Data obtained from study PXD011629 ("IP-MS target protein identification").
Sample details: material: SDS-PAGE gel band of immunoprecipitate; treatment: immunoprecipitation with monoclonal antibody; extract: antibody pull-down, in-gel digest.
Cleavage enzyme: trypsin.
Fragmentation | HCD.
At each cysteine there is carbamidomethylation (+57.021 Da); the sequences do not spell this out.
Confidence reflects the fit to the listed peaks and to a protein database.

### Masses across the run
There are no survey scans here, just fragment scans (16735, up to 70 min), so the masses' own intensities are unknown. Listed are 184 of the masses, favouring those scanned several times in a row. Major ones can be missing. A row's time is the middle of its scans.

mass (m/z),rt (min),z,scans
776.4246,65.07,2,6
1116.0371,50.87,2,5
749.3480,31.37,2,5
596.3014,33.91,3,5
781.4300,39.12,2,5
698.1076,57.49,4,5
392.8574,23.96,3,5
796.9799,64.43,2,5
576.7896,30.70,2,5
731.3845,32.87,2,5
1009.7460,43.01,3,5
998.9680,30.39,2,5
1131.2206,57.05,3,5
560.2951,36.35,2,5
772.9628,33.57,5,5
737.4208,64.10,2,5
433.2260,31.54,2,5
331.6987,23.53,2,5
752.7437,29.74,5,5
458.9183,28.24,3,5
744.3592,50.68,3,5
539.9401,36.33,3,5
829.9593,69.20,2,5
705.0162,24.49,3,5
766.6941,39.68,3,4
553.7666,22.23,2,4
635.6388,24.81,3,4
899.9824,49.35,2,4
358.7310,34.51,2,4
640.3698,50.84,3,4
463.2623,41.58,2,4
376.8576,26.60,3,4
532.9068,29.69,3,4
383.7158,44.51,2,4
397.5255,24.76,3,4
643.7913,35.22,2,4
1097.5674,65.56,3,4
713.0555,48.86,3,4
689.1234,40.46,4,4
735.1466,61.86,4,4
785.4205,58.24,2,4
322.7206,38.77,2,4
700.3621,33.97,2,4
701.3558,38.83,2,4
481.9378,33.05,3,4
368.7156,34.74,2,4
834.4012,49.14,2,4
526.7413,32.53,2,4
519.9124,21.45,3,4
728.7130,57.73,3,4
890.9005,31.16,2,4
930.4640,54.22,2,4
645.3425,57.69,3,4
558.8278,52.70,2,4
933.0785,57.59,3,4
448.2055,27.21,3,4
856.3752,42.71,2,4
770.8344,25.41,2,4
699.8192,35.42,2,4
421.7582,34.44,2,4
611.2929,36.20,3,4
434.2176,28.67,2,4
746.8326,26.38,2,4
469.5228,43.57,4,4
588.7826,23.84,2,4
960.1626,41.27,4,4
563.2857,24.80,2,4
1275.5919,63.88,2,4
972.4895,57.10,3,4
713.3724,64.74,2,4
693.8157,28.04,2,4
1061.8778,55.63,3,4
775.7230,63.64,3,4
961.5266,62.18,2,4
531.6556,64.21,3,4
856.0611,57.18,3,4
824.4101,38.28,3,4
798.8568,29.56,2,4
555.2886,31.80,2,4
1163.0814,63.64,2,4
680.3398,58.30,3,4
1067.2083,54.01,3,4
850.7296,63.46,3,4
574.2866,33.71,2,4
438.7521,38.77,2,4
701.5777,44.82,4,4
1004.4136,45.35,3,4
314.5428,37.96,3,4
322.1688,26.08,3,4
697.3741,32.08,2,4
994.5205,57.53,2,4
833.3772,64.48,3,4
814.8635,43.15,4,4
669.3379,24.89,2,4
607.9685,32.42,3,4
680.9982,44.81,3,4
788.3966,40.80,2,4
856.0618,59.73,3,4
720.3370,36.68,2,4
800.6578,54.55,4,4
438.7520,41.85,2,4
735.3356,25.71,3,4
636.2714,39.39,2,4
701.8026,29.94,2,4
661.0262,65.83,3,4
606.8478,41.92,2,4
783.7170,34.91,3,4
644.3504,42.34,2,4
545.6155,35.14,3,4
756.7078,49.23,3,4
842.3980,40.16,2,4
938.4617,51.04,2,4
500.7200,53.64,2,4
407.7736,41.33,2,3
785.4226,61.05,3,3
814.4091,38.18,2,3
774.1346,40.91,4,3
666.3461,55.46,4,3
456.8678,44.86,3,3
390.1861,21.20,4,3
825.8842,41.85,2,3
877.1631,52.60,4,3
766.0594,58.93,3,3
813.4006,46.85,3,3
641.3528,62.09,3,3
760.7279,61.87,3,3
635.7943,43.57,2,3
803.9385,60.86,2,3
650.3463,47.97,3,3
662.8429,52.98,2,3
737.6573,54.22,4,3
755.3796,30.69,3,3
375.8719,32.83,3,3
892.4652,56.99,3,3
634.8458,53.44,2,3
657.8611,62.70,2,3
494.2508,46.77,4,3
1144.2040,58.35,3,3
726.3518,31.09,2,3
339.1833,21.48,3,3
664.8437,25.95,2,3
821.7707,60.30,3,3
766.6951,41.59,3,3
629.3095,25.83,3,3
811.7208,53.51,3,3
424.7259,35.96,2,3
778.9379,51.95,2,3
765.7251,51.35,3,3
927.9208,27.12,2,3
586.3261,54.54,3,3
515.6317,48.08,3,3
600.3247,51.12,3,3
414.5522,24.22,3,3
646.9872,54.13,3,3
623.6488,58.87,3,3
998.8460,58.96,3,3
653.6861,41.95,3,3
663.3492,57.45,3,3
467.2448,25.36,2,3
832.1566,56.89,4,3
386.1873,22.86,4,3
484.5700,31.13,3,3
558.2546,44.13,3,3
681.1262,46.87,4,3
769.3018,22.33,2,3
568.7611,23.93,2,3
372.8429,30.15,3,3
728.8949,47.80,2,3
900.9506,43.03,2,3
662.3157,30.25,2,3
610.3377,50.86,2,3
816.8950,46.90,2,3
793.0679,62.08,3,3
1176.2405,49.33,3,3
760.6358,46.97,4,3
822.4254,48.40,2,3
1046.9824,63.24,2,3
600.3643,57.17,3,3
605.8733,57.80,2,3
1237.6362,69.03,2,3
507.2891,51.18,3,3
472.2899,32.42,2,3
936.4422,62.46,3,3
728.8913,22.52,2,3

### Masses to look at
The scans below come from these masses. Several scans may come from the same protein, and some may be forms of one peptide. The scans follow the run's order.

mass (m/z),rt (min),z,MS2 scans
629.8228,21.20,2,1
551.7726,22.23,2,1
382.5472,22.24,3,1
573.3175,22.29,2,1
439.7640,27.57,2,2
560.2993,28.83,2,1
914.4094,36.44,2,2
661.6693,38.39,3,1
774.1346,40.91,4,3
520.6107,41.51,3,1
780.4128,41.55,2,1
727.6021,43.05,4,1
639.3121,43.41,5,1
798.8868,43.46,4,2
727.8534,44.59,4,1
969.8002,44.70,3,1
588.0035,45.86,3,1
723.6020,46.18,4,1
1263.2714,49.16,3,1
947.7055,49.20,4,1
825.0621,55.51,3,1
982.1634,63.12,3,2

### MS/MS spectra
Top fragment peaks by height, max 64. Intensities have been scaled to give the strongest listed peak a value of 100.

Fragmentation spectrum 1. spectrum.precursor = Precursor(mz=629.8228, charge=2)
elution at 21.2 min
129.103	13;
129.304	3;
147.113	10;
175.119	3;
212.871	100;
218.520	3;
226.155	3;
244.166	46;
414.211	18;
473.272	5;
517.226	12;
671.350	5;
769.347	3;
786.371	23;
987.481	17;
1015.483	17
Possible peptides:
- RAADGSLDTQPK 0.90
From: Transcription factor E2-alpha (TCF3, P15923, Homo sapiens)
Ions assigned:
m/z 129.103: y1-H2O
m/z 147.113: y1
m/z 226.155: y2-H2O
m/z 244.166: y2
m/z 414.211: b4
m/z 473.272: y4
m/z 671.350: b7
m/z 769.347: b8-NH3
m/z 786.371: b8
m/z 987.481: a10
m/z 1015.483: b10

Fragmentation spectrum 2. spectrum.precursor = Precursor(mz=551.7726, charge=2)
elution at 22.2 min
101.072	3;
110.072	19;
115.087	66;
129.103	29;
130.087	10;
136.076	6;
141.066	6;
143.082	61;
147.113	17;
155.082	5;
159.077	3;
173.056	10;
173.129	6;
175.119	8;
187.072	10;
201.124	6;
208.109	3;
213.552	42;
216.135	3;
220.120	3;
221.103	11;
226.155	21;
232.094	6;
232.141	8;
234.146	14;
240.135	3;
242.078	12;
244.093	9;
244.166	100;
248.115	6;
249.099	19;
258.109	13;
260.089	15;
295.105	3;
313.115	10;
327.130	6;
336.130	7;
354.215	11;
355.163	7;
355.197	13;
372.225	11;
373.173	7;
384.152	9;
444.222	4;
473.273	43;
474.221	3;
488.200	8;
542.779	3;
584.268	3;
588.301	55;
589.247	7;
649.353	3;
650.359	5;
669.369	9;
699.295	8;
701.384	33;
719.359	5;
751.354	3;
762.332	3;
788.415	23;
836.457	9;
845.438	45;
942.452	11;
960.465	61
Compared with scan 1, the neutral mass is about 156.10 Da lighter. Shared peaks include that scan's y1, y2 and y4. Moved by the same mass: scan 1's b4 to 258.109 (b3 here).
Possible peptides:
- AADGSLDTQPK 0.99
From: Transcription factor E2-alpha (TCF3, P15923, Homo sapiens)
Ions assigned:
m/z 101.072: Q immonium
m/z 115.087: a2
m/z 129.103: y1-H2O
m/z 130.087: y1-NH3
m/z 143.082: b2
m/z 147.113: y1
m/z 159.077: int(AD-CO)
m/z 173.056: int(DG)
m/z 173.129: int(SL-CO)
m/z 187.072: int(AD)
m/z 201.124: int(SL)
m/z 226.155: y2-H2O
m/z 242.078: int(DGS-H2O)
m/z 244.093: int(ADG)
m/z 244.166: y2
m/z 258.109: b3
m/z 260.089: int(DGS)
m/z 354.215: y3-H2O
m/z 355.197: y3-NH3
m/z 372.225: y3
m/z 373.173: int(DGSL)
m/z 384.152: b5-H2O
m/z 473.273: y4
m/z 588.301: y5
m/z 701.384: y6
m/z 788.415: y7
m/z 845.438: y8
m/z 942.452: y9-H2O
m/z 960.465: y9

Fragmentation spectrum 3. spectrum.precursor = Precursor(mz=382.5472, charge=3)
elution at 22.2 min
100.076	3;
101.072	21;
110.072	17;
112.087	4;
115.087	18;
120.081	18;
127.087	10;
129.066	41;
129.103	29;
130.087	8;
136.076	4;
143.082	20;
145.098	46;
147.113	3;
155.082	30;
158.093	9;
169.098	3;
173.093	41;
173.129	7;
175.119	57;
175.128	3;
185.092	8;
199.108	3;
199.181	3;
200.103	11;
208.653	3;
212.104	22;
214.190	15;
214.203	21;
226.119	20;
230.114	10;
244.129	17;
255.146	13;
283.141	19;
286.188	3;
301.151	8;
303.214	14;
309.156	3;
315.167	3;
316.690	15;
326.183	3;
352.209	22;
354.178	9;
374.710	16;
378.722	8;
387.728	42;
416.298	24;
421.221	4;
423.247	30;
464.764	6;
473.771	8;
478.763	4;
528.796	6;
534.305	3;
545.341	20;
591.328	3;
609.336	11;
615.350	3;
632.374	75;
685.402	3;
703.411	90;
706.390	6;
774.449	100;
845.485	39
Possible peptides:
- AGATAAASEIKR 0.99
From: Transcription factor E2-alpha (TCF3, P15923, Homo sapiens)
Ions assigned:
m/z 101.072: a2
m/z 112.087: R-NH3 immonium
m/z 115.087: int(AA-CO)
m/z 129.066: b2
m/z 143.082: int(AA)
m/z 145.098: int(AT-CO)
m/z 155.082: int(AT-H2O)
m/z 158.093: y1-NH3
m/z 173.093: int(AT)
m/z 175.119: y1
m/z 200.103: b3
m/z 208.653: y3++
m/z 212.104: int(GAT-H2O)
m/z 226.119: int(ATA-H2O)
m/z 230.114: int(GAT)
m/z 244.129: int(ATA)
m/z 283.141: b4-H2O
m/z 286.188: y2-NH3
m/z 301.151: b4
m/z 303.214: y2
m/z 315.167: int(ATAA)
m/z 316.690: y5++
m/z 352.209: y6++
m/z 354.178: b5-H2O
m/z 378.722: y7-H2O++
m/z 387.728: y7++
m/z 416.298: y3
m/z 423.247: y8++
m/z 464.764: y9-H2O++
m/z 473.771: y9++
m/z 528.796: y11-H2O++
m/z 545.341: y4
m/z 615.350: y5-NH3
m/z 632.374: y5
m/z 685.402: y6-H2O
m/z 703.411: y6
m/z 774.449: y7
m/z 845.485: y8

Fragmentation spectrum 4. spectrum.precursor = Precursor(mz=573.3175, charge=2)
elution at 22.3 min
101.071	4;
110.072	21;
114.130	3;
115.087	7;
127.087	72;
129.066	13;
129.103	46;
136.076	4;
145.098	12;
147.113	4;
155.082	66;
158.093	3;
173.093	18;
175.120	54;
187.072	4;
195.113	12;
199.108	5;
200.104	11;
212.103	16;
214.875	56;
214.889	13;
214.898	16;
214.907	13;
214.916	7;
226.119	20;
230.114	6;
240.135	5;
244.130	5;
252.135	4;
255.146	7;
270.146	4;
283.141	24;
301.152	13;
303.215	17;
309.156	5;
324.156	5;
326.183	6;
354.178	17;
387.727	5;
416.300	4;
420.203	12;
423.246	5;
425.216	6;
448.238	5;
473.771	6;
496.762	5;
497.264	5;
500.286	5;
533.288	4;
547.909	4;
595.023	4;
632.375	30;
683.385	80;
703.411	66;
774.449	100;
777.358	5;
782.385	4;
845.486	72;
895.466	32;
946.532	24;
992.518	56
Same neutral mass as scan 3, at another charge and at about the same time. Recurring here: that scan's y3, y5, y6, y7, y7++, y8, y8++ and y9++.
Possible peptides:
- AGATAAASEIKR 0.99
From: Transcription factor E2-alpha (TCF3, P15923, Homo sapiens)
Ions assigned:
m/z 101.071: a2
m/z 129.066: b2
m/z 145.098: int(AT-CO)
m/z 155.082: int(AT-H2O)
m/z 158.093: y1-NH3
m/z 173.093: int(AT)
m/z 175.120: y1
m/z 200.104: b3
m/z 212.103: int(GAT-H2O)
m/z 226.119: int(ATA-H2O)
m/z 230.114: int(GAT)
m/z 244.130: int(ATA)
m/z 283.141: b4-H2O
m/z 301.152: b4
m/z 303.215: y2
m/z 354.178: b5-H2O
m/z 387.727: y7++
m/z 416.300: y3
m/z 423.246: y8++
m/z 425.216: b6-H2O
m/z 473.771: y9++
m/z 500.286: y10-H2O++
m/z 632.375: y5
m/z 703.411: y6
m/z 774.449: y7
m/z 845.486: y8
m/z 946.532: y9

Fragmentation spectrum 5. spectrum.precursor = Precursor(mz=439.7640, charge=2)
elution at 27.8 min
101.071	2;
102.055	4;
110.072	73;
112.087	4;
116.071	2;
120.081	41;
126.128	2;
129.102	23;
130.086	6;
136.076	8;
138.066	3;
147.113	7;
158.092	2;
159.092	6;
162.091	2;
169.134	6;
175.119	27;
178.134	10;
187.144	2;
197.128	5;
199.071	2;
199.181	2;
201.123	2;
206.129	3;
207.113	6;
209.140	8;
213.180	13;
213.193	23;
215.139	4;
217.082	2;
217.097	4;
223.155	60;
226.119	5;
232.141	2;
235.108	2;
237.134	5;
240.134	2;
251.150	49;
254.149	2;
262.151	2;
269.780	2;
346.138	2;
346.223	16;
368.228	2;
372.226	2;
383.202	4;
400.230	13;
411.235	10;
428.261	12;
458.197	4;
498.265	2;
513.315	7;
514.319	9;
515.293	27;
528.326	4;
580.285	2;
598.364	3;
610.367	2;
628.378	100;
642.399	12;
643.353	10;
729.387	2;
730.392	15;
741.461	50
Possible peptides:
- HLLSPVGR 0.99
From: Sphingomyelin phosphodiesterase 4 (SMPD4, Q9NXE4, Homo sapiens)
Ions assigned:
m/z 110.072: H immonium
m/z 112.087: R-NH3 immonium
m/z 158.092: y1-NH3
m/z 169.134: int(PV-CO)
m/z 175.119: y1
m/z 197.128: int(PV)
m/z 201.123: int(LS)
m/z 223.155: a2
m/z 232.141: y2
m/z 251.150: b2
m/z 254.149: int(PVG)
m/z 346.223: b3-H2O
m/z 411.235: y4-NH3
m/z 428.261: y4
m/z 498.265: y5-NH3
m/z 515.293: y5
m/z 610.367: y6-H2O
m/z 628.378: y6
m/z 741.461: y7

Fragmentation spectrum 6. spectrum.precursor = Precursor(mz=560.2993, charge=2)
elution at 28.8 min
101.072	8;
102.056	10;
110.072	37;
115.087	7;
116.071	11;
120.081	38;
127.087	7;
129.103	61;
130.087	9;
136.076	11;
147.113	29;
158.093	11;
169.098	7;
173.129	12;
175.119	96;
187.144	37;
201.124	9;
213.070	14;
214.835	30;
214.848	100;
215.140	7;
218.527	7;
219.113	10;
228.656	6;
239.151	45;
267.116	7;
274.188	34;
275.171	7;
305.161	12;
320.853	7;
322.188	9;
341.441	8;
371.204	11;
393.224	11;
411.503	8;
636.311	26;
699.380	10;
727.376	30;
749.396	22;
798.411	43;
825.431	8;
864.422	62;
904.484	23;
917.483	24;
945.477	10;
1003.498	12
Possible peptides:
- VRDINEAFR 0.99
From: a variant or close relative of Transcription factor E2-alpha (TCF3, P15923, Homo sapiens)
Ions assigned:
m/z 102.056: E immonium
m/z 120.081: F immonium
m/z 158.093: y1-NH3
m/z 175.119: y1
m/z 219.113: int(AF)
m/z 239.151: b2-NH3
m/z 305.161: y2-NH3
m/z 322.188: y2
m/z 371.204: b3
m/z 393.224: y3
m/z 636.311: y5
m/z 699.380: a6
m/z 727.376: b6
m/z 749.396: y6
m/z 798.411: b7
m/z 864.422: y7
m/z 917.483: a8
m/z 945.477: b8
m/z 1003.498: y8-NH3

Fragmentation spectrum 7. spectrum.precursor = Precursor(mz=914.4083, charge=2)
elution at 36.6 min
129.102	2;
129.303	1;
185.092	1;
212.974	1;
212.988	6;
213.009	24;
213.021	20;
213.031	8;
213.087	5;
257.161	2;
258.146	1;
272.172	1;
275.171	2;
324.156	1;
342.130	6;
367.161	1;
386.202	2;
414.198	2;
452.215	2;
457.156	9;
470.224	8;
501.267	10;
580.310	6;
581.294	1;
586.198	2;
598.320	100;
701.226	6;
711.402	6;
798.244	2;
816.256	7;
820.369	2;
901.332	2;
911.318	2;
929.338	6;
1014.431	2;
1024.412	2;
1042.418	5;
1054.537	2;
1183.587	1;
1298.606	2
Possible peptides:
- TSPDEDEDDLLPPEQK 0.99
From: Transcription factor E2-alpha (TCF3, P15923, Homo sapiens)
Ions assigned:
m/z 129.102: y1-H2O
m/z 185.092: int(SP)
m/z 213.087: int(PD)
m/z 257.161: y2-H2O
m/z 258.146: a3
m/z 275.171: y2
m/z 324.156: int(PPE)
m/z 342.130: int(PDE)
m/z 386.202: y3-H2O
m/z 452.215: int(PPEQ)
m/z 457.156: int(PDED)
m/z 501.267: y4
m/z 580.310: y5-H2O
m/z 581.294: y5-NH3
m/z 586.198: int(PDEDE)
m/z 598.320: y5
m/z 701.226: int(PDEDED)
m/z 711.402: y6
m/z 820.369: y14++
m/z 1054.537: y9
m/z 1183.587: y10
m/z 1298.606: y11

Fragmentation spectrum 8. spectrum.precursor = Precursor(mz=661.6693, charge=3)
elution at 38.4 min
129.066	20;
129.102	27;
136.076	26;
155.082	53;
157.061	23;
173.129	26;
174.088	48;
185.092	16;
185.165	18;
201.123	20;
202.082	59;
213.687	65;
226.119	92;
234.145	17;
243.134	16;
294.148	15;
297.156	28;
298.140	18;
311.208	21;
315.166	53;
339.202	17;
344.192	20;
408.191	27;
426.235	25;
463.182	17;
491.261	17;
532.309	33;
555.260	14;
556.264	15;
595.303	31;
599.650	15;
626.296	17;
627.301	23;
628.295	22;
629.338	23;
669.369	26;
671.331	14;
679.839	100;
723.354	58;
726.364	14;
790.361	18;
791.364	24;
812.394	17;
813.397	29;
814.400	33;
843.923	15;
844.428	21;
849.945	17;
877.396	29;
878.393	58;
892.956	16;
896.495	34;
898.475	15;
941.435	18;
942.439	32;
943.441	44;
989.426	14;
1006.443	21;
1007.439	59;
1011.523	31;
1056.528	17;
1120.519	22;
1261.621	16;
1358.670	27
Possible peptides:
- AGAPGALSPSYDGGLHGLQSK 0.98
From: Transcription factor E2-alpha (TCF3, P15923, Homo sapiens)
Ions assigned:
m/z 129.066: b2
m/z 129.102: y1-H2O
m/z 136.076: Y immonium
m/z 226.119: int(GAP)
m/z 234.145: y2
m/z 297.156: b4
m/z 339.202: int(PGAL)
m/z 344.192: y3-H2O
m/z 426.235: int(PGALS)
m/z 463.182: int(PSYD)
m/z 532.309: y5
m/z 595.303: y18+++
m/z 669.369: y6
m/z 671.331: y13-NH3++
m/z 679.839: y13++
m/z 723.354: y14++
m/z 843.923: y17++
m/z 844.428: y17++ isotope
m/z 896.495: y9
m/z 1011.523: y10
m/z 1261.621: y12
m/z 1358.670: y13
Apparently also in the isolation window: NSLESYAFNM[Oxidation]K (2+, m/z 660.30): b2 202.082, y2 294.148, b3 315.166, y3 408.191, y4 555.260, y5 626.296

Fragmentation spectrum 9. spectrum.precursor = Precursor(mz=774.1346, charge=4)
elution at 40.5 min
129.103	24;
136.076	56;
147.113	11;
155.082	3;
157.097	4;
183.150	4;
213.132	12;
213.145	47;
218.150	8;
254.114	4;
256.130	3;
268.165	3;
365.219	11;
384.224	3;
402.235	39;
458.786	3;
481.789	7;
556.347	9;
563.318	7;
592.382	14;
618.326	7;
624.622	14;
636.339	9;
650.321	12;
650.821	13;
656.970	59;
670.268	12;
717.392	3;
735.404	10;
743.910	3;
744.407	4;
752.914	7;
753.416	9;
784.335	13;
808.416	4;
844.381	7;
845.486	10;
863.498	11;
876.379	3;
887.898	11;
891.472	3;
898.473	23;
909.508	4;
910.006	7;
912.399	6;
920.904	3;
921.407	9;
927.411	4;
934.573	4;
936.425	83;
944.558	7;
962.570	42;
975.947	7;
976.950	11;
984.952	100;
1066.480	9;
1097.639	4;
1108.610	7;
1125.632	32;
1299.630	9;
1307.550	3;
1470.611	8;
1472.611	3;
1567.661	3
Possible peptides:
- KVPPGLPSSVYPPSSGEDYGRDATAYPSAK 0.90
From: Transcription factor E2-alpha (TCF3, P15923, Homo sapiens)
Ions assigned:
m/z 129.103: y1-H2O
m/z 136.076: Y immonium
m/z 147.113: y1
m/z 155.082: int(PG)
m/z 218.150: y2
m/z 256.130: int(PSA)
m/z 268.165: int(PGL)
m/z 365.219: int(PPGL)
m/z 384.224: y4-H2O
m/z 402.235: y4
m/z 481.789: b10++
m/z 563.318: b11++
m/z 592.382: b6
m/z 618.326: y6-H2O
m/z 624.622: y18+++
m/z 636.339: y6
m/z 650.321: y12++
m/z 650.821: y12++ isotope
m/z 656.970: y19+++
m/z 808.416: y8
m/z 844.381: y16++
m/z 845.486: b9-H2O
m/z 863.498: b9
m/z 887.898: y17++
m/z 934.573: a10
m/z 936.425: y18++
m/z 944.558: b10-H2O
m/z 962.570: b10
m/z 975.947: y19-H2O++
m/z 984.952: y19++
m/z 1066.480: y20++
m/z 1097.639: a11
m/z 1108.610: b11-NH3
m/z 1125.632: b11
m/z 1299.630: y12

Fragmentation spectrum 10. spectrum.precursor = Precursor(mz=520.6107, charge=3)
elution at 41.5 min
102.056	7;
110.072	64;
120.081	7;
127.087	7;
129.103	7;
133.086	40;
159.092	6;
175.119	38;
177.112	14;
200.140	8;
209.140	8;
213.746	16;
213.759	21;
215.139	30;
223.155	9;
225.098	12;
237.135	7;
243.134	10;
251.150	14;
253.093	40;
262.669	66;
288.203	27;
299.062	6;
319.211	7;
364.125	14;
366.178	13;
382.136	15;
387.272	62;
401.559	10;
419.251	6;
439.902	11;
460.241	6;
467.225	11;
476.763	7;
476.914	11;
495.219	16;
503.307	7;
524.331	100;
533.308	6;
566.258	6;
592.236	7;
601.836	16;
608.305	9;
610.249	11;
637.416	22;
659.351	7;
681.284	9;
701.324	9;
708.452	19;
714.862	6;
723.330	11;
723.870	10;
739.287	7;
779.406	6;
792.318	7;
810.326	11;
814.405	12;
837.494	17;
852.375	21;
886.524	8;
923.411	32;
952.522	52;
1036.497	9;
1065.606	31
Possible peptides:
- IEDHLDEAIHVLR 0.99
From: Transcription factor E2-alpha (TCF3, P15923, Homo sapiens)
Ions assigned:
m/z 102.056: E immonium
m/z 110.072: H immonium
m/z 175.119: y1
m/z 209.140: int(HV-CO)
m/z 215.139: a2
m/z 223.155: int(HL-CO)
m/z 225.098: int(DH-CO)
m/z 237.135: int(HV)
m/z 243.134: b2
m/z 251.150: int(HL)
m/z 253.093: int(DH)
m/z 262.669: y4++
m/z 288.203: y2
m/z 319.211: y5++
m/z 364.125: int(EDH-H2O)
m/z 366.178: int(DHL)
m/z 382.136: int(EDH)
m/z 387.272: y3
m/z 401.559: y10+++
m/z 419.251: y7++
m/z 439.902: y11+++
m/z 467.225: a4
m/z 476.763: y8++
m/z 495.219: b4
m/z 524.331: y4
m/z 533.308: y9++
m/z 601.836: y10++
m/z 608.305: b5
m/z 637.416: y5
m/z 659.351: y11++
m/z 708.452: y6
m/z 714.862: y12-H2O++
m/z 723.330: b6
m/z 723.870: y12++
m/z 837.494: y7
m/z 852.375: b7
m/z 923.411: b8
m/z 952.522: y8
m/z 1036.497: b9
m/z 1065.606: y9

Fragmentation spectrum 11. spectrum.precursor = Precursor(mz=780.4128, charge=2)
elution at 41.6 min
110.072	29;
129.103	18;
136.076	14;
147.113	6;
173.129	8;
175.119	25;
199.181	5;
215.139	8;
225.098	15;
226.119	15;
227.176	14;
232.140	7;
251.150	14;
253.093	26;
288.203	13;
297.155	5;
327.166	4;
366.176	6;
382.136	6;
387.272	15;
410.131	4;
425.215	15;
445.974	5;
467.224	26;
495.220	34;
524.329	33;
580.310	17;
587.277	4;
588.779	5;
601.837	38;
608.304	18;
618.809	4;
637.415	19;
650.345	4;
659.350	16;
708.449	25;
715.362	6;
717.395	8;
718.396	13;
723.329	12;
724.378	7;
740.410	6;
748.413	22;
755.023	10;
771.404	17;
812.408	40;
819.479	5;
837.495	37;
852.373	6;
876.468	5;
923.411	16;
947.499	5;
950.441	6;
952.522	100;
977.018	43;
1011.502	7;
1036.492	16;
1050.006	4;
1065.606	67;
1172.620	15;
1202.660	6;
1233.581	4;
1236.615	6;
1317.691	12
The same neutral mass as scan 10, at another charge and at about the same time. Recurring here: scan 10's y4, y5, y6, y7, y8, y9, y10++ and y11++.
Possible peptides:
- IEDHLDEAIHVLR 0.99
From: Transcription factor E2-alpha (TCF3, P15923, Homo sapiens)
Ions assigned:
m/z 110.072: H immonium
m/z 175.119: y1
m/z 215.139: a2
m/z 225.098: int(DH-CO)
m/z 251.150: int(HL)
m/z 253.093: int(DH)
m/z 288.203: y2
m/z 366.176: int(DHL)
m/z 382.136: int(EDH)
m/z 387.272: y3
m/z 467.224: a4
m/z 495.220: b4
m/z 524.329: y4
m/z 580.310: a5
m/z 587.277: b10++
m/z 601.837: y10++
m/z 608.304: b5
m/z 637.415: y5
m/z 650.345: y11-H2O++
m/z 659.350: y11++
m/z 708.449: y6
m/z 715.362: y12-NH3++
m/z 723.329: b6
m/z 771.404: precursor-H2O++
m/z 819.479: y7-H2O
m/z 837.495: y7
m/z 852.373: b7
m/z 923.411: b8
m/z 952.522: y8
m/z 1036.492: b9
m/z 1065.606: y9
m/z 1202.660: y10
m/z 1317.691: y11

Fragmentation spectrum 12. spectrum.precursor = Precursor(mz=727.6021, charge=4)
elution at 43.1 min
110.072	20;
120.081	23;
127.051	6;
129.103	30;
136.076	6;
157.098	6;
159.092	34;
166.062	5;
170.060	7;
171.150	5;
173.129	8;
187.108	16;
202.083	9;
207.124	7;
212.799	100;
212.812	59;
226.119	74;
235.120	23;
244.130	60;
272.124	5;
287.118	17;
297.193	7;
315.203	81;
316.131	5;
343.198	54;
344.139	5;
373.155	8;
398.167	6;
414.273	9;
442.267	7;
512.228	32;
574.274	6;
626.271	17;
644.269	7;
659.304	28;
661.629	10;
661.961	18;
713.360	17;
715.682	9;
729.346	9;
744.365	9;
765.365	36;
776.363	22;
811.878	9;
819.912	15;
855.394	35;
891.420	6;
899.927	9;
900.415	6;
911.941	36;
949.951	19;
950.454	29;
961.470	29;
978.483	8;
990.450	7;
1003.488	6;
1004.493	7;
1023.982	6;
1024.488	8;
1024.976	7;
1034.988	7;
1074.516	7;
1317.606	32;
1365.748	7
Possible peptides:
- VSGVVGDPQM[Oxidation]VLSAPHPGLSEAHNPAGHM 0.99
From: Transcription factor E2-alpha (TCF3, P15923, Homo sapiens)
Ions assigned:
m/z 110.072: H immonium
m/z 129.103: int(GV-CO)
m/z 157.098: int(GV)
m/z 187.108: b2
m/z 207.124: int(PH-CO)
m/z 226.119: b3-H2O
m/z 235.120: int(PH)
m/z 244.130: b3
m/z 272.124: int(VGD)
m/z 287.118: y2
m/z 315.203: a4
m/z 343.198: b4
m/z 344.139: y3
m/z 373.155: int(PQM[Oxidation])
m/z 398.167: int(GDPQ)
m/z 414.273: a5
m/z 442.267: b5
m/z 512.228: y5
m/z 626.271: y6
m/z 659.304: y13++
m/z 765.365: y22+++
m/z 776.363: y15++
m/z 811.878: y16++
m/z 855.394: y17++
m/z 911.941: y18++
m/z 961.470: y19++
m/z 1034.988: y20++
m/z 1317.606: y13

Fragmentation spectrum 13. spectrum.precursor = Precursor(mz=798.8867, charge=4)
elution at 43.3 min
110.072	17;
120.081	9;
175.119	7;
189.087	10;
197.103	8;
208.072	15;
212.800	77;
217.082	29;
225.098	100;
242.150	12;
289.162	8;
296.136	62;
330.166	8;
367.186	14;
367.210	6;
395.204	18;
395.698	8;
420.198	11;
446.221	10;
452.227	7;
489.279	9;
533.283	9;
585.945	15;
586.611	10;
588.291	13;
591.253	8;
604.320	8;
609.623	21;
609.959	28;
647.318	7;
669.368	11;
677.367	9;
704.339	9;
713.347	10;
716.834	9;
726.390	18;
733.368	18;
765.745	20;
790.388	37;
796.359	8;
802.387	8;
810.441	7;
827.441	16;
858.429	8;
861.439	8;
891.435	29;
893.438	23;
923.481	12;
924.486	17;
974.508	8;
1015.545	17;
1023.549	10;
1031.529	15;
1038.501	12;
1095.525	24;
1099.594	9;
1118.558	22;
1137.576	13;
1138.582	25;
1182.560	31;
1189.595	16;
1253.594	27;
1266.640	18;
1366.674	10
Possible peptides:
- SHAVGTAGDM[Oxidation]HTLLPGHGALASGFTGPM[Oxidation]SLGGR 0.99
From: Transcription factor E2-alpha (TCF3, P15923, Homo sapiens)
Ions assigned:
m/z 110.072: H immonium
m/z 120.081: F immonium
m/z 175.119: y1
m/z 197.103: a2
m/z 225.098: b2
m/z 242.150: int(GAL)
m/z 289.162: y3
m/z 296.136: b3
m/z 367.186: y7++
m/z 367.210: a4
m/z 395.204: b4
m/z 395.698: y8++
m/z 420.198: int(PGHGA)
m/z 446.221: y9++
m/z 452.227: b5
m/z 489.279: y5
m/z 533.283: int(PGHGAL)
m/z 585.945: b18+++
m/z 591.253: b12++
m/z 609.623: b19+++
m/z 609.959: b19+++ isotope
m/z 647.318: b20+++
m/z 669.368: y7-CH4SO
m/z 704.339: b14++
m/z 726.390: y8-CH4SO
m/z 733.368: y7
m/z 790.388: y8
m/z 796.359: b9
m/z 827.441: y9-CH4SO
m/z 861.439: y19-CH4SO++
m/z 891.435: y9
m/z 893.438: y19++
m/z 974.508: y10-CH4SO
m/z 1031.529: y11-CH4SO
m/z 1038.501: y10
m/z 1095.525: y11
m/z 1118.558: y12-CH4SO
m/z 1182.560: y12
m/z 1189.595: y13-CH4SO
m/z 1253.594: y13
m/z 1366.674: y14

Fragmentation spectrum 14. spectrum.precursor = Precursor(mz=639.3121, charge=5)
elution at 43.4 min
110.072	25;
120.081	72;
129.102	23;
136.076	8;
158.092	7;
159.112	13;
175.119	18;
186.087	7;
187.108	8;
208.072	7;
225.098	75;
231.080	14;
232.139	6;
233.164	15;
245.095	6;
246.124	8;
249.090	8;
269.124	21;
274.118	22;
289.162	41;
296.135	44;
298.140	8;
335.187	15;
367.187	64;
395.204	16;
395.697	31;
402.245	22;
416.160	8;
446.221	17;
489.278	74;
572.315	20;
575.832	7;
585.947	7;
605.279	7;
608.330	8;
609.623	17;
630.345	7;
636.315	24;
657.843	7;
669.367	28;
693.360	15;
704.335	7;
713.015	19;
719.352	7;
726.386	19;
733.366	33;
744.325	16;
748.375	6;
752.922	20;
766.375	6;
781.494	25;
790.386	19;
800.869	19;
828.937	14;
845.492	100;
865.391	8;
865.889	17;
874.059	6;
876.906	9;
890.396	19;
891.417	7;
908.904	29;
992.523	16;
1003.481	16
Same neutral mass as scan 13, at another charge and at about the same time. Recurring here: scan 13's y1, y3, y5, y7, y7++, y8, y8++ and y9++.
Possible peptides:
- SHAVGTAGDM[Oxidation]HTLLPGHGALASGFTGPM[Oxidation]SLGGR 0.90
From: Transcription factor E2-alpha (TCF3, P15923, Homo sapiens)
Ions assigned:
m/z 110.072: H immonium
m/z 120.081: F immonium
m/z 158.092: y1-NH3
m/z 175.119: y1
m/z 225.098: b2
m/z 232.139: y2
m/z 245.095: int(PM[Oxidation])
m/z 289.162: y3
m/z 296.135: b3
m/z 335.187: y7-CH4SO++
m/z 367.187: y7++
m/z 395.204: b4
m/z 395.697: y8++
m/z 402.245: y4
m/z 446.221: y9++
m/z 489.278: y5
m/z 572.315: y6-CH4SO
m/z 585.947: b18+++
m/z 609.623: b19+++
m/z 636.315: y6
m/z 669.367: y7-CH4SO
m/z 704.335: b14++
m/z 726.386: y8-CH4SO
m/z 733.366: y7
m/z 790.386: y8

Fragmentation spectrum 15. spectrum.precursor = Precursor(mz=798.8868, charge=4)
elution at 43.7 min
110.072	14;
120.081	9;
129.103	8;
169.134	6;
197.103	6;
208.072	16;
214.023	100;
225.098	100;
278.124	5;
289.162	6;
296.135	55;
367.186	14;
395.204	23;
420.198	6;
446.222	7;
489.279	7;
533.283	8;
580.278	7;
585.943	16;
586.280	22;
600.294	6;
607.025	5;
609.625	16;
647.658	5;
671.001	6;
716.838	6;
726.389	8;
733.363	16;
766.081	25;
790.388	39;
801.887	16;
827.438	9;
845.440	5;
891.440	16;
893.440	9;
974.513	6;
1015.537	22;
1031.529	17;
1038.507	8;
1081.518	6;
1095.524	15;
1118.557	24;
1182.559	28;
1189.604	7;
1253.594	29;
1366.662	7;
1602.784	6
The same precursor as scan 13 and at about the same time. Shared peaks include scan 13's y8, y9, y9++, y10, y11, y12, y13 and y19++.
Possible peptides:
- SHAVGTAGDM[Oxidation]HTLLPGHGALASGFTGPM[Oxidation]SLGGR 0.90
From: Transcription factor E2-alpha (TCF3, P15923, Homo sapiens)
Ions assigned:
m/z 110.072: H immonium
m/z 120.081: F immonium
m/z 197.103: a2
m/z 225.098: b2
m/z 278.124: b3-H2O
m/z 289.162: y3
m/z 296.135: b3
m/z 367.186: y7++
m/z 395.204: b4
m/z 420.198: int(PGHGA)
m/z 446.222: y9++
m/z 489.279: y5
m/z 533.283: int(PGHGAL)
m/z 585.943: b18+++
m/z 586.280: b18+++ isotope
m/z 609.625: b19+++
m/z 671.001: b21+++
m/z 726.389: y8-CH4SO
m/z 733.363: y7
m/z 790.388: y8
m/z 827.438: y9-CH4SO
m/z 891.440: y9
m/z 893.440: y19++
m/z 1031.529: y11-CH4SO
m/z 1038.507: y10
m/z 1095.524: y11
m/z 1118.557: y12-CH4SO
m/z 1182.559: y12
m/z 1189.604: y13-CH4SO
m/z 1253.594: y13

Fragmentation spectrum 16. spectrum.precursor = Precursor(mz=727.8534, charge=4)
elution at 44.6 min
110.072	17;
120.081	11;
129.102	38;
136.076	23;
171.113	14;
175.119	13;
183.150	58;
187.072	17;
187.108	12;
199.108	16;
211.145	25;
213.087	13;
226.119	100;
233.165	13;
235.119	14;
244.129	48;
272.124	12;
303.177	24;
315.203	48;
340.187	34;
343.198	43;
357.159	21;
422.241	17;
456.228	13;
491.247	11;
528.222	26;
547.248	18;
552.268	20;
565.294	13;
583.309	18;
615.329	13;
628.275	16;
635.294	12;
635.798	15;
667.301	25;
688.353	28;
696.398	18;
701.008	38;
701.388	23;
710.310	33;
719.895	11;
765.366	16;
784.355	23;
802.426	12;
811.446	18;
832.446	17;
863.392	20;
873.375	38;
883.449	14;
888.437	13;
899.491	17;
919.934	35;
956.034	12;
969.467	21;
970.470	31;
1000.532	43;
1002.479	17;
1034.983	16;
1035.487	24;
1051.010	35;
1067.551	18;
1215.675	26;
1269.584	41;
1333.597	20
Possible peptides:
- VSGVVGDPQMVLSAPHPGLSEAHNPAGHM[Oxidation] at M+1 0.45
- VSGVVGDPQMVLSAPHPGLSEAHNP[Oxidation]AGHM at M+1 0.20
- VSGVVGDPQMVLSAPHP[Oxidation]GLSEAHNPAGHM at M+1 0.20
Same sequence; the site is what is uncertain.
From: Transcription factor E2-alpha (TCF3, P15923, Homo sapiens)
Ions assigned under the best match:
m/z 110.072: H immonium
m/z 187.108: b2
m/z 226.119: b3-H2O
m/z 244.129: b3
m/z 272.124: int(VGD)
m/z 315.203: a4
m/z 343.198: b4
m/z 357.159: int(PQM)
m/z 456.228: int(PQMV)
m/z 528.222: y5
m/z 667.301: y13++
m/z 765.366: y22+++
m/z 784.355: y15++
m/z 863.392: y17++
m/z 919.934: y18++
m/z 969.467: y19++
m/z 970.470: b10
m/z 1034.983: y20++
m/z 1035.487: y20++ isotope
m/z 1333.597: y13

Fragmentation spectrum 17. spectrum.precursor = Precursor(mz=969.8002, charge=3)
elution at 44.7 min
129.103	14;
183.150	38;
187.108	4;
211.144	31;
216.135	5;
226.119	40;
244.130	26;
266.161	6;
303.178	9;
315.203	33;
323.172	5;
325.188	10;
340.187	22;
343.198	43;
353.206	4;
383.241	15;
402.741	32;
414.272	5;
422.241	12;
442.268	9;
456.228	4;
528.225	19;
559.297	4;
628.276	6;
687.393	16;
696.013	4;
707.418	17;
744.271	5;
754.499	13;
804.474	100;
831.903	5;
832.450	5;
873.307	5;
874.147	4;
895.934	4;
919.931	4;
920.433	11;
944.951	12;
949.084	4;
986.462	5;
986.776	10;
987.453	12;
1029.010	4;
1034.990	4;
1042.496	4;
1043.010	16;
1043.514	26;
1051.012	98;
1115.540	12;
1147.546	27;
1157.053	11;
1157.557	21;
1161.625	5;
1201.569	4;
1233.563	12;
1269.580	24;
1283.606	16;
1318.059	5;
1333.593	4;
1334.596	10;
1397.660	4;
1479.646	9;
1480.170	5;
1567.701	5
Same neutral mass as scan 12, at another charge, but 2 min later. A modification may sit on another residue here, which would move the fragments between the two sites. Recurring here: scan 12's b2, b3, b4, b5 and y20++.
Possible peptides:
- VSGVVGDPQMVLSAPHPGLSEAHNPAGHM[Oxidation] 0.85
From: Transcription factor E2-alpha (TCF3, P15923, Homo sapiens)
Ions assigned:
m/z 187.108: b2
m/z 216.135: a3
m/z 226.119: b3-H2O
m/z 244.130: b3
m/z 315.203: a4
m/z 325.188: b4-H2O
m/z 343.198: b4
m/z 414.272: a5
m/z 442.268: b5
m/z 456.228: int(PQMV)
m/z 528.225: y5
m/z 919.931: y18++
m/z 1034.990: y20++
m/z 1115.540: y22-CH4SO++
m/z 1147.546: y22++
m/z 1201.569: y24-CH4SO++
m/z 1233.563: y24++
m/z 1333.593: y13
m/z 1567.701: y15
Apparently also in the isolation window: LPLGGWAEDGQSASRHPEPVPEEGSEDELPPQVHKV (4+, m/z 969.22): b2 211.144, y3 383.241, y6 707.418, y7 804.474, y10 1161.625

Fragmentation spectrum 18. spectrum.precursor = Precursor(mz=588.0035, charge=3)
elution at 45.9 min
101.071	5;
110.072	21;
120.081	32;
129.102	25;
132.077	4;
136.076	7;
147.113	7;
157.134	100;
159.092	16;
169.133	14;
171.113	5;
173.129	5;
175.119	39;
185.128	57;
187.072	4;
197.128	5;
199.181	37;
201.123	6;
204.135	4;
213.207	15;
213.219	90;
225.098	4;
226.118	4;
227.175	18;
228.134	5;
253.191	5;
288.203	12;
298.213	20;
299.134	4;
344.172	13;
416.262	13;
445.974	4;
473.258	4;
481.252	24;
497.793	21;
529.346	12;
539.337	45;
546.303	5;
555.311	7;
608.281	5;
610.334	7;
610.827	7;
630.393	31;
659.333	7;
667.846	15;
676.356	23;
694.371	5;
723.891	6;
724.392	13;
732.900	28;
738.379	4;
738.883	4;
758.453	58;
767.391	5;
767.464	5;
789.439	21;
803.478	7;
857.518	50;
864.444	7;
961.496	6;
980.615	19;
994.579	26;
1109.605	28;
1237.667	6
Possible peptides:
- ALLLDQNHIQSLQLR 0.99
From: Tetratricopeptide repeat protein 13 precursor (ttc13, B3DIY5, Danio rerio)
Ions assigned:
m/z 101.071: Q immonium
m/z 110.072: H immonium
m/z 157.134: a2
m/z 173.129: int(SL-CO)
m/z 175.119: y1
m/z 185.128: b2
m/z 199.181: int(LL-CO)
m/z 201.123: int(SL)
m/z 227.175: int(LL)
m/z 288.203: y2
m/z 298.213: b3
m/z 416.262: y3
m/z 497.793: y8++
m/z 529.346: y4
m/z 546.303: y9-NH3++
m/z 610.334: y10-NH3++
m/z 667.846: y11-NH3++
m/z 676.356: y11++
m/z 723.891: y12-H2O++
m/z 724.392: y12-NH3++
m/z 732.900: y12++
m/z 789.439: y13++
m/z 857.518: y7
m/z 994.579: y8

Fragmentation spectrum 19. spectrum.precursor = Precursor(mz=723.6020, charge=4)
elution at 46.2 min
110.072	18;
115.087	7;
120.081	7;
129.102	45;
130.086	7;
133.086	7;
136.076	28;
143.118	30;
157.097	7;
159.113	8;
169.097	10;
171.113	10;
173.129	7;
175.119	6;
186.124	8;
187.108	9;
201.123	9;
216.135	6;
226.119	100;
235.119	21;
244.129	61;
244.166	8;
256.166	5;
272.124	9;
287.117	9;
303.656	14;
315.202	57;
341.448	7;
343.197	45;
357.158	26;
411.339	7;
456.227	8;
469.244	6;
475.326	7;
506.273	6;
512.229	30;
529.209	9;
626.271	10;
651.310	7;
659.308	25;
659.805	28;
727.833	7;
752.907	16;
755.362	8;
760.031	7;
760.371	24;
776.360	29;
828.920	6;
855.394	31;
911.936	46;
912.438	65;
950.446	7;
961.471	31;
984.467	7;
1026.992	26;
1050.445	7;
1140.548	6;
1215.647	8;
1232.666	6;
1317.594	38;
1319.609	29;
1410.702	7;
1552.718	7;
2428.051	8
Relative to scan 17, the neutral mass is about 16.00 Da lighter. Recurring here: that scan's b2, b3 and b4. Moved by the same mass, divided by the ion's charge: scan 17's y5 to 512.229, y13 to 1317.594, y18++ to 911.936, y20++ to 1026.992.
Possible peptides:
- VSGVVGDPQMVLSAPHPGLSEAHNPAGHM 0.99
From: Transcription factor E2-alpha (TCF3, P15923, Homo sapiens)
Ions assigned:
m/z 110.072: H immonium
m/z 129.102: int(GV-CO)
m/z 143.118: int(GL-CO)
m/z 157.097: int(GV)
m/z 159.113: a2
m/z 169.097: b2-H2O
m/z 171.113: int(GL)
m/z 173.129: int(LS-CO)
m/z 187.108: b2
m/z 201.123: int(LS)
m/z 216.135: a3
m/z 226.119: b3-H2O
m/z 235.119: int(PH)
m/z 244.129: b3
m/z 256.166: int(GVV)
m/z 272.124: int(VGD)
m/z 287.117: y2
m/z 315.202: a4
m/z 343.197: b4
m/z 357.158: int(PQM)
m/z 456.227: int(PQMV)
m/z 512.229: y5
m/z 626.271: y6
m/z 659.308: y13++
m/z 659.805: y13++ isotope
m/z 727.833: y14++
m/z 760.031: y22+++
m/z 776.360: y15++
m/z 855.394: y17++
m/z 911.936: y18++
m/z 912.438: y18++ isotope
m/z 961.471: y19++
m/z 1026.992: y20++
m/z 1050.445: y10
m/z 1317.594: y13

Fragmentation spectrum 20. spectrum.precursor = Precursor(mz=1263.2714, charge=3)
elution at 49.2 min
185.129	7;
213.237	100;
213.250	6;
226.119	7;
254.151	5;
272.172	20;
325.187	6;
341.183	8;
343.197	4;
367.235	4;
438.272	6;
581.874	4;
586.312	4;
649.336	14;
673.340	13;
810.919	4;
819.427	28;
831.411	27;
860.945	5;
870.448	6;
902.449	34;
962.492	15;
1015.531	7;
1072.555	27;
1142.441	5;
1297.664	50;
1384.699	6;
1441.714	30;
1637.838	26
Possible peptides:
- ALASIYSPDHSSNNFSSSPSTPVGSPQGLAGTSQWPR 0.90
From: Transcription factor E2-alpha (TCF3, P15923, Homo sapiens)
Ions assigned:
m/z 185.129: b2
m/z 226.119: int(PQ)
m/z 254.151: int(PVG)
m/z 272.172: y2
m/z 325.187: b4-H2O
m/z 341.183: int(PVGS)
m/z 343.197: b4
m/z 438.272: b5-H2O
m/z 586.312: y4
m/z 649.336: y12++
m/z 673.340: y5
m/z 819.427: y16++
m/z 831.411: y7
m/z 860.945: y17-H2O++
m/z 902.449: y8
m/z 1015.531: y9
m/z 1072.555: y10
m/z 1297.664: y12
m/z 1384.699: y13
m/z 1441.714: y14
m/z 1637.838: y16

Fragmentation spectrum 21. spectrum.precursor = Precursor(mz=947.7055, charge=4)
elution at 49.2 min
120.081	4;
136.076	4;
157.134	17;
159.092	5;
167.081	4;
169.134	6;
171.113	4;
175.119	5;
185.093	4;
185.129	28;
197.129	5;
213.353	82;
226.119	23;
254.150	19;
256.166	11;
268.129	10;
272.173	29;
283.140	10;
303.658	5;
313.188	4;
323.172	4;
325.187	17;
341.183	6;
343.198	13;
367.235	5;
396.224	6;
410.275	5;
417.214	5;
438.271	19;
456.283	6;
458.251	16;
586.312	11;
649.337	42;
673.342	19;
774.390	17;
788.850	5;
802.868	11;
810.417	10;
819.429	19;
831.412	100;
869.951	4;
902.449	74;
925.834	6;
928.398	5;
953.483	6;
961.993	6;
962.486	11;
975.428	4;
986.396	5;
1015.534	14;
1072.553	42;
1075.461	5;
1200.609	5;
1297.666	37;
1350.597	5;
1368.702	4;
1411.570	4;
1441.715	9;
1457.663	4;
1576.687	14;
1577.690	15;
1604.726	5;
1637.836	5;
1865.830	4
The same neutral mass as scan 20, in a different charge state and at about the same time. Shared peaks include that scan's y8, y9, y10, y12, y12++, y14, y16 and y16++.
Possible peptides:
- ALASIYSPDHSSNNFSSSPSTPVGSPQGLAGTSQWPR 0.99
From: Transcription factor E2-alpha (TCF3, P15923, Homo sapiens)
Ions assigned:
m/z 120.081: F immonium
m/z 136.076: Y immonium
m/z 157.134: a2
m/z 159.092: W immonium
m/z 167.081: int(SP-H2O)
m/z 169.134: int(PV-CO)
m/z 171.113: int(GL)
m/z 175.119: y1
m/z 185.093: int(SP)
m/z 185.129: b2
m/z 197.129: int(PV)
m/z 226.119: int(PQ)
m/z 254.150: int(PVG)
m/z 256.166: b3
m/z 272.173: y2
m/z 283.140: int(PQG)
m/z 325.187: b4-H2O
m/z 341.183: int(PVGS)
m/z 343.198: b4
m/z 396.224: int(PQGL)
m/z 438.271: b5-H2O
m/z 456.283: b5
m/z 458.251: y3
m/z 586.312: y4
m/z 649.337: y12++
m/z 673.342: y5
m/z 774.390: y6
m/z 802.868: b15++
m/z 810.417: y16-H2O++
m/z 819.429: y16++
m/z 831.412: y7
m/z 869.951: y17++
m/z 902.449: y8
m/z 953.483: y19-NH3++
m/z 961.993: y19++
m/z 1015.534: y9
m/z 1072.553: y10
m/z 1200.609: y11
m/z 1297.666: y12
m/z 1441.715: y14
m/z 1457.663: b14
m/z 1604.726: b15
m/z 1637.836: y16
m/z 1865.830: b18

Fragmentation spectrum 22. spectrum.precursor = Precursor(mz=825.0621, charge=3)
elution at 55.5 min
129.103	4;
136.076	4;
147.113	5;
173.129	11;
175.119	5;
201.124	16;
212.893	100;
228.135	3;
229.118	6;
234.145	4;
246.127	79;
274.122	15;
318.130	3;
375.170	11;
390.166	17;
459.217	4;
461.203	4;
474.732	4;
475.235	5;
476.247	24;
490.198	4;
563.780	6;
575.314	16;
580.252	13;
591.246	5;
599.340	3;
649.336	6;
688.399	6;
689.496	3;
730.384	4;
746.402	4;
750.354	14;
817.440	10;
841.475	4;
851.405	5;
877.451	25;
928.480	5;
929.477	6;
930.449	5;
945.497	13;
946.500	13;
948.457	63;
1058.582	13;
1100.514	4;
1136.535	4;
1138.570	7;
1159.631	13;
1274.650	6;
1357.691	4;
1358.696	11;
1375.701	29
Possible peptides:
- DILKEMFPYEASTPTGISASCR 0.90
From: Lamina-associated polypeptide 2, isoforms beta/gamma (TMPO, P42167, Homo sapiens)
Ions assigned:
m/z 136.076: Y immonium
m/z 175.119: y1
m/z 201.124: a2
m/z 229.118: b2
m/z 390.166: int(PYE)
m/z 461.203: int(PYEA)
m/z 474.732: y9++
m/z 475.235: y9++ isotope
m/z 580.252: y5
m/z 599.340: b5
m/z 730.384: b6
m/z 750.354: y7
m/z 851.405: y8
m/z 877.451: b7
m/z 930.449: y9-H2O
m/z 948.457: y9
m/z 1136.535: y11

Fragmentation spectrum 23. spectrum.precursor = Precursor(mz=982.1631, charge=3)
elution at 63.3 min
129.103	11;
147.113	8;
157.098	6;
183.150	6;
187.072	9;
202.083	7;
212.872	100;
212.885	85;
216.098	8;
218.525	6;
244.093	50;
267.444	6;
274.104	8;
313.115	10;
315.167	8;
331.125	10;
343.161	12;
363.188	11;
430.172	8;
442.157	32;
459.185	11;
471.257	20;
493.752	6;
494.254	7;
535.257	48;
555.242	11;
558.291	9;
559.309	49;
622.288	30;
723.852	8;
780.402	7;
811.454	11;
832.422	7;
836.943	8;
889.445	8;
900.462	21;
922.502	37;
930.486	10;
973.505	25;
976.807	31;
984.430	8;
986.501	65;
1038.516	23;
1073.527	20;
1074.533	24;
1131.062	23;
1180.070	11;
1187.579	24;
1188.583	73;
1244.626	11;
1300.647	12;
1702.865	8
Possible peptides:
- DAGVGGLTQAGFLSGELALNSPGPLSPSGM[Oxidation]K 0.90
From: Transcription factor E2-alpha (TCF3, P15923, Homo sapiens)
Ions assigned:
m/z 129.103: y1-H2O
m/z 147.113: y1
m/z 187.072: b2
m/z 216.098: a3
m/z 244.093: b3
m/z 274.104: int(SGE)
m/z 315.167: a4
m/z 343.161: b4
m/z 471.257: y5-CH4SO
m/z 493.752: y10++
m/z 494.254: y10++ isotope
m/z 535.257: y5
m/z 558.291: y6-CH4SO
m/z 622.288: y6
m/z 832.422: y8
m/z 889.445: y9
m/z 922.502: y10-CH4SO
m/z 986.501: y10
m/z 1073.527: y11
m/z 1074.533: b12
m/z 1187.579: y12
m/z 1244.626: y25++
m/z 1300.647: y13

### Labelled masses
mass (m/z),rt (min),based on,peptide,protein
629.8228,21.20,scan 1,RAADGSLDTQPK,TCF3
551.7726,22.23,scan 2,AADGSLDTQPK,TCF3
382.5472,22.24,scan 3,AGATAAASEIKR,TCF3
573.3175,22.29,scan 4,AGATAAASEIKR,TCF3
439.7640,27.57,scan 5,HLLSPVGR,SMPD4
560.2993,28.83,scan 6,VRDINEAFR,a variant or close relative of TCF3
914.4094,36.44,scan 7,TSPDEDEDDLLPPEQK,TCF3
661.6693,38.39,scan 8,AGAPGALSPSYDGGLHGLQSK,TCF3
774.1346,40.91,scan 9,KVPPGLPSSVYPPSSGEDYGRDATAYPSAK,TCF3
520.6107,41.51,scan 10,IEDHLDEAIHVLR,TCF3
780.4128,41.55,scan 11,IEDHLDEAIHVLR,TCF3
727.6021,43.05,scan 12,VSGVVGDPQM[Oxidation]VLSAPHPGLSEAHNPAGHM,TCF3
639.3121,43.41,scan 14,SHAVGTAGDM[Oxidation]HTLLPGHGALASGFTGPM[Oxidation]SLGGR,TCF3
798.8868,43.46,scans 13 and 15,SHAVGTAGDM[Oxidation]HTLLPGHGALASGFTGPM[Oxidation]SLGGR,TCF3
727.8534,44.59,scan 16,VSGVVGDPQMVLSAPHPGLSEAHNPAGHM[Oxidation] at M+1 (site uncertain),TCF3
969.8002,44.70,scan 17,VSGVVGDPQMVLSAPHPGLSEAHNPAGHM[Oxidation],TCF3
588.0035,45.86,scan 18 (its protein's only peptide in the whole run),ALLLDQNHIQSLQLR,ttc13 (rests on one peptide)
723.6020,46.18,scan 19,VSGVVGDPQMVLSAPHPGLSEAHNPAGHM,TCF3
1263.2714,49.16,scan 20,ALASIYSPDHSSNNFSSSPSTPVGSPQGLAGTSQWPR,TCF3
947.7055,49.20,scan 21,ALASIYSPDHSSNNFSSSPSTPVGSPQGLAGTSQWPR,TCF3
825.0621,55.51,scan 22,DILKEMFPYEASTPTGISASCR,TMPO
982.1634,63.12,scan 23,DAGVGGLTQAGFLSGELALNSPGPLSPSGM[Oxidation]K,TCF3

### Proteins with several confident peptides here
- Scans 1, 2, 3, 4, 6, 7, 8, 9, 10, 11, 12, 13, 14, 15, 16, 17, 19, 20, 21 and 23: 12 peptides of Transcription factor E2-alpha (TCF3, P15923, Homo sapiens) or of its close relatives.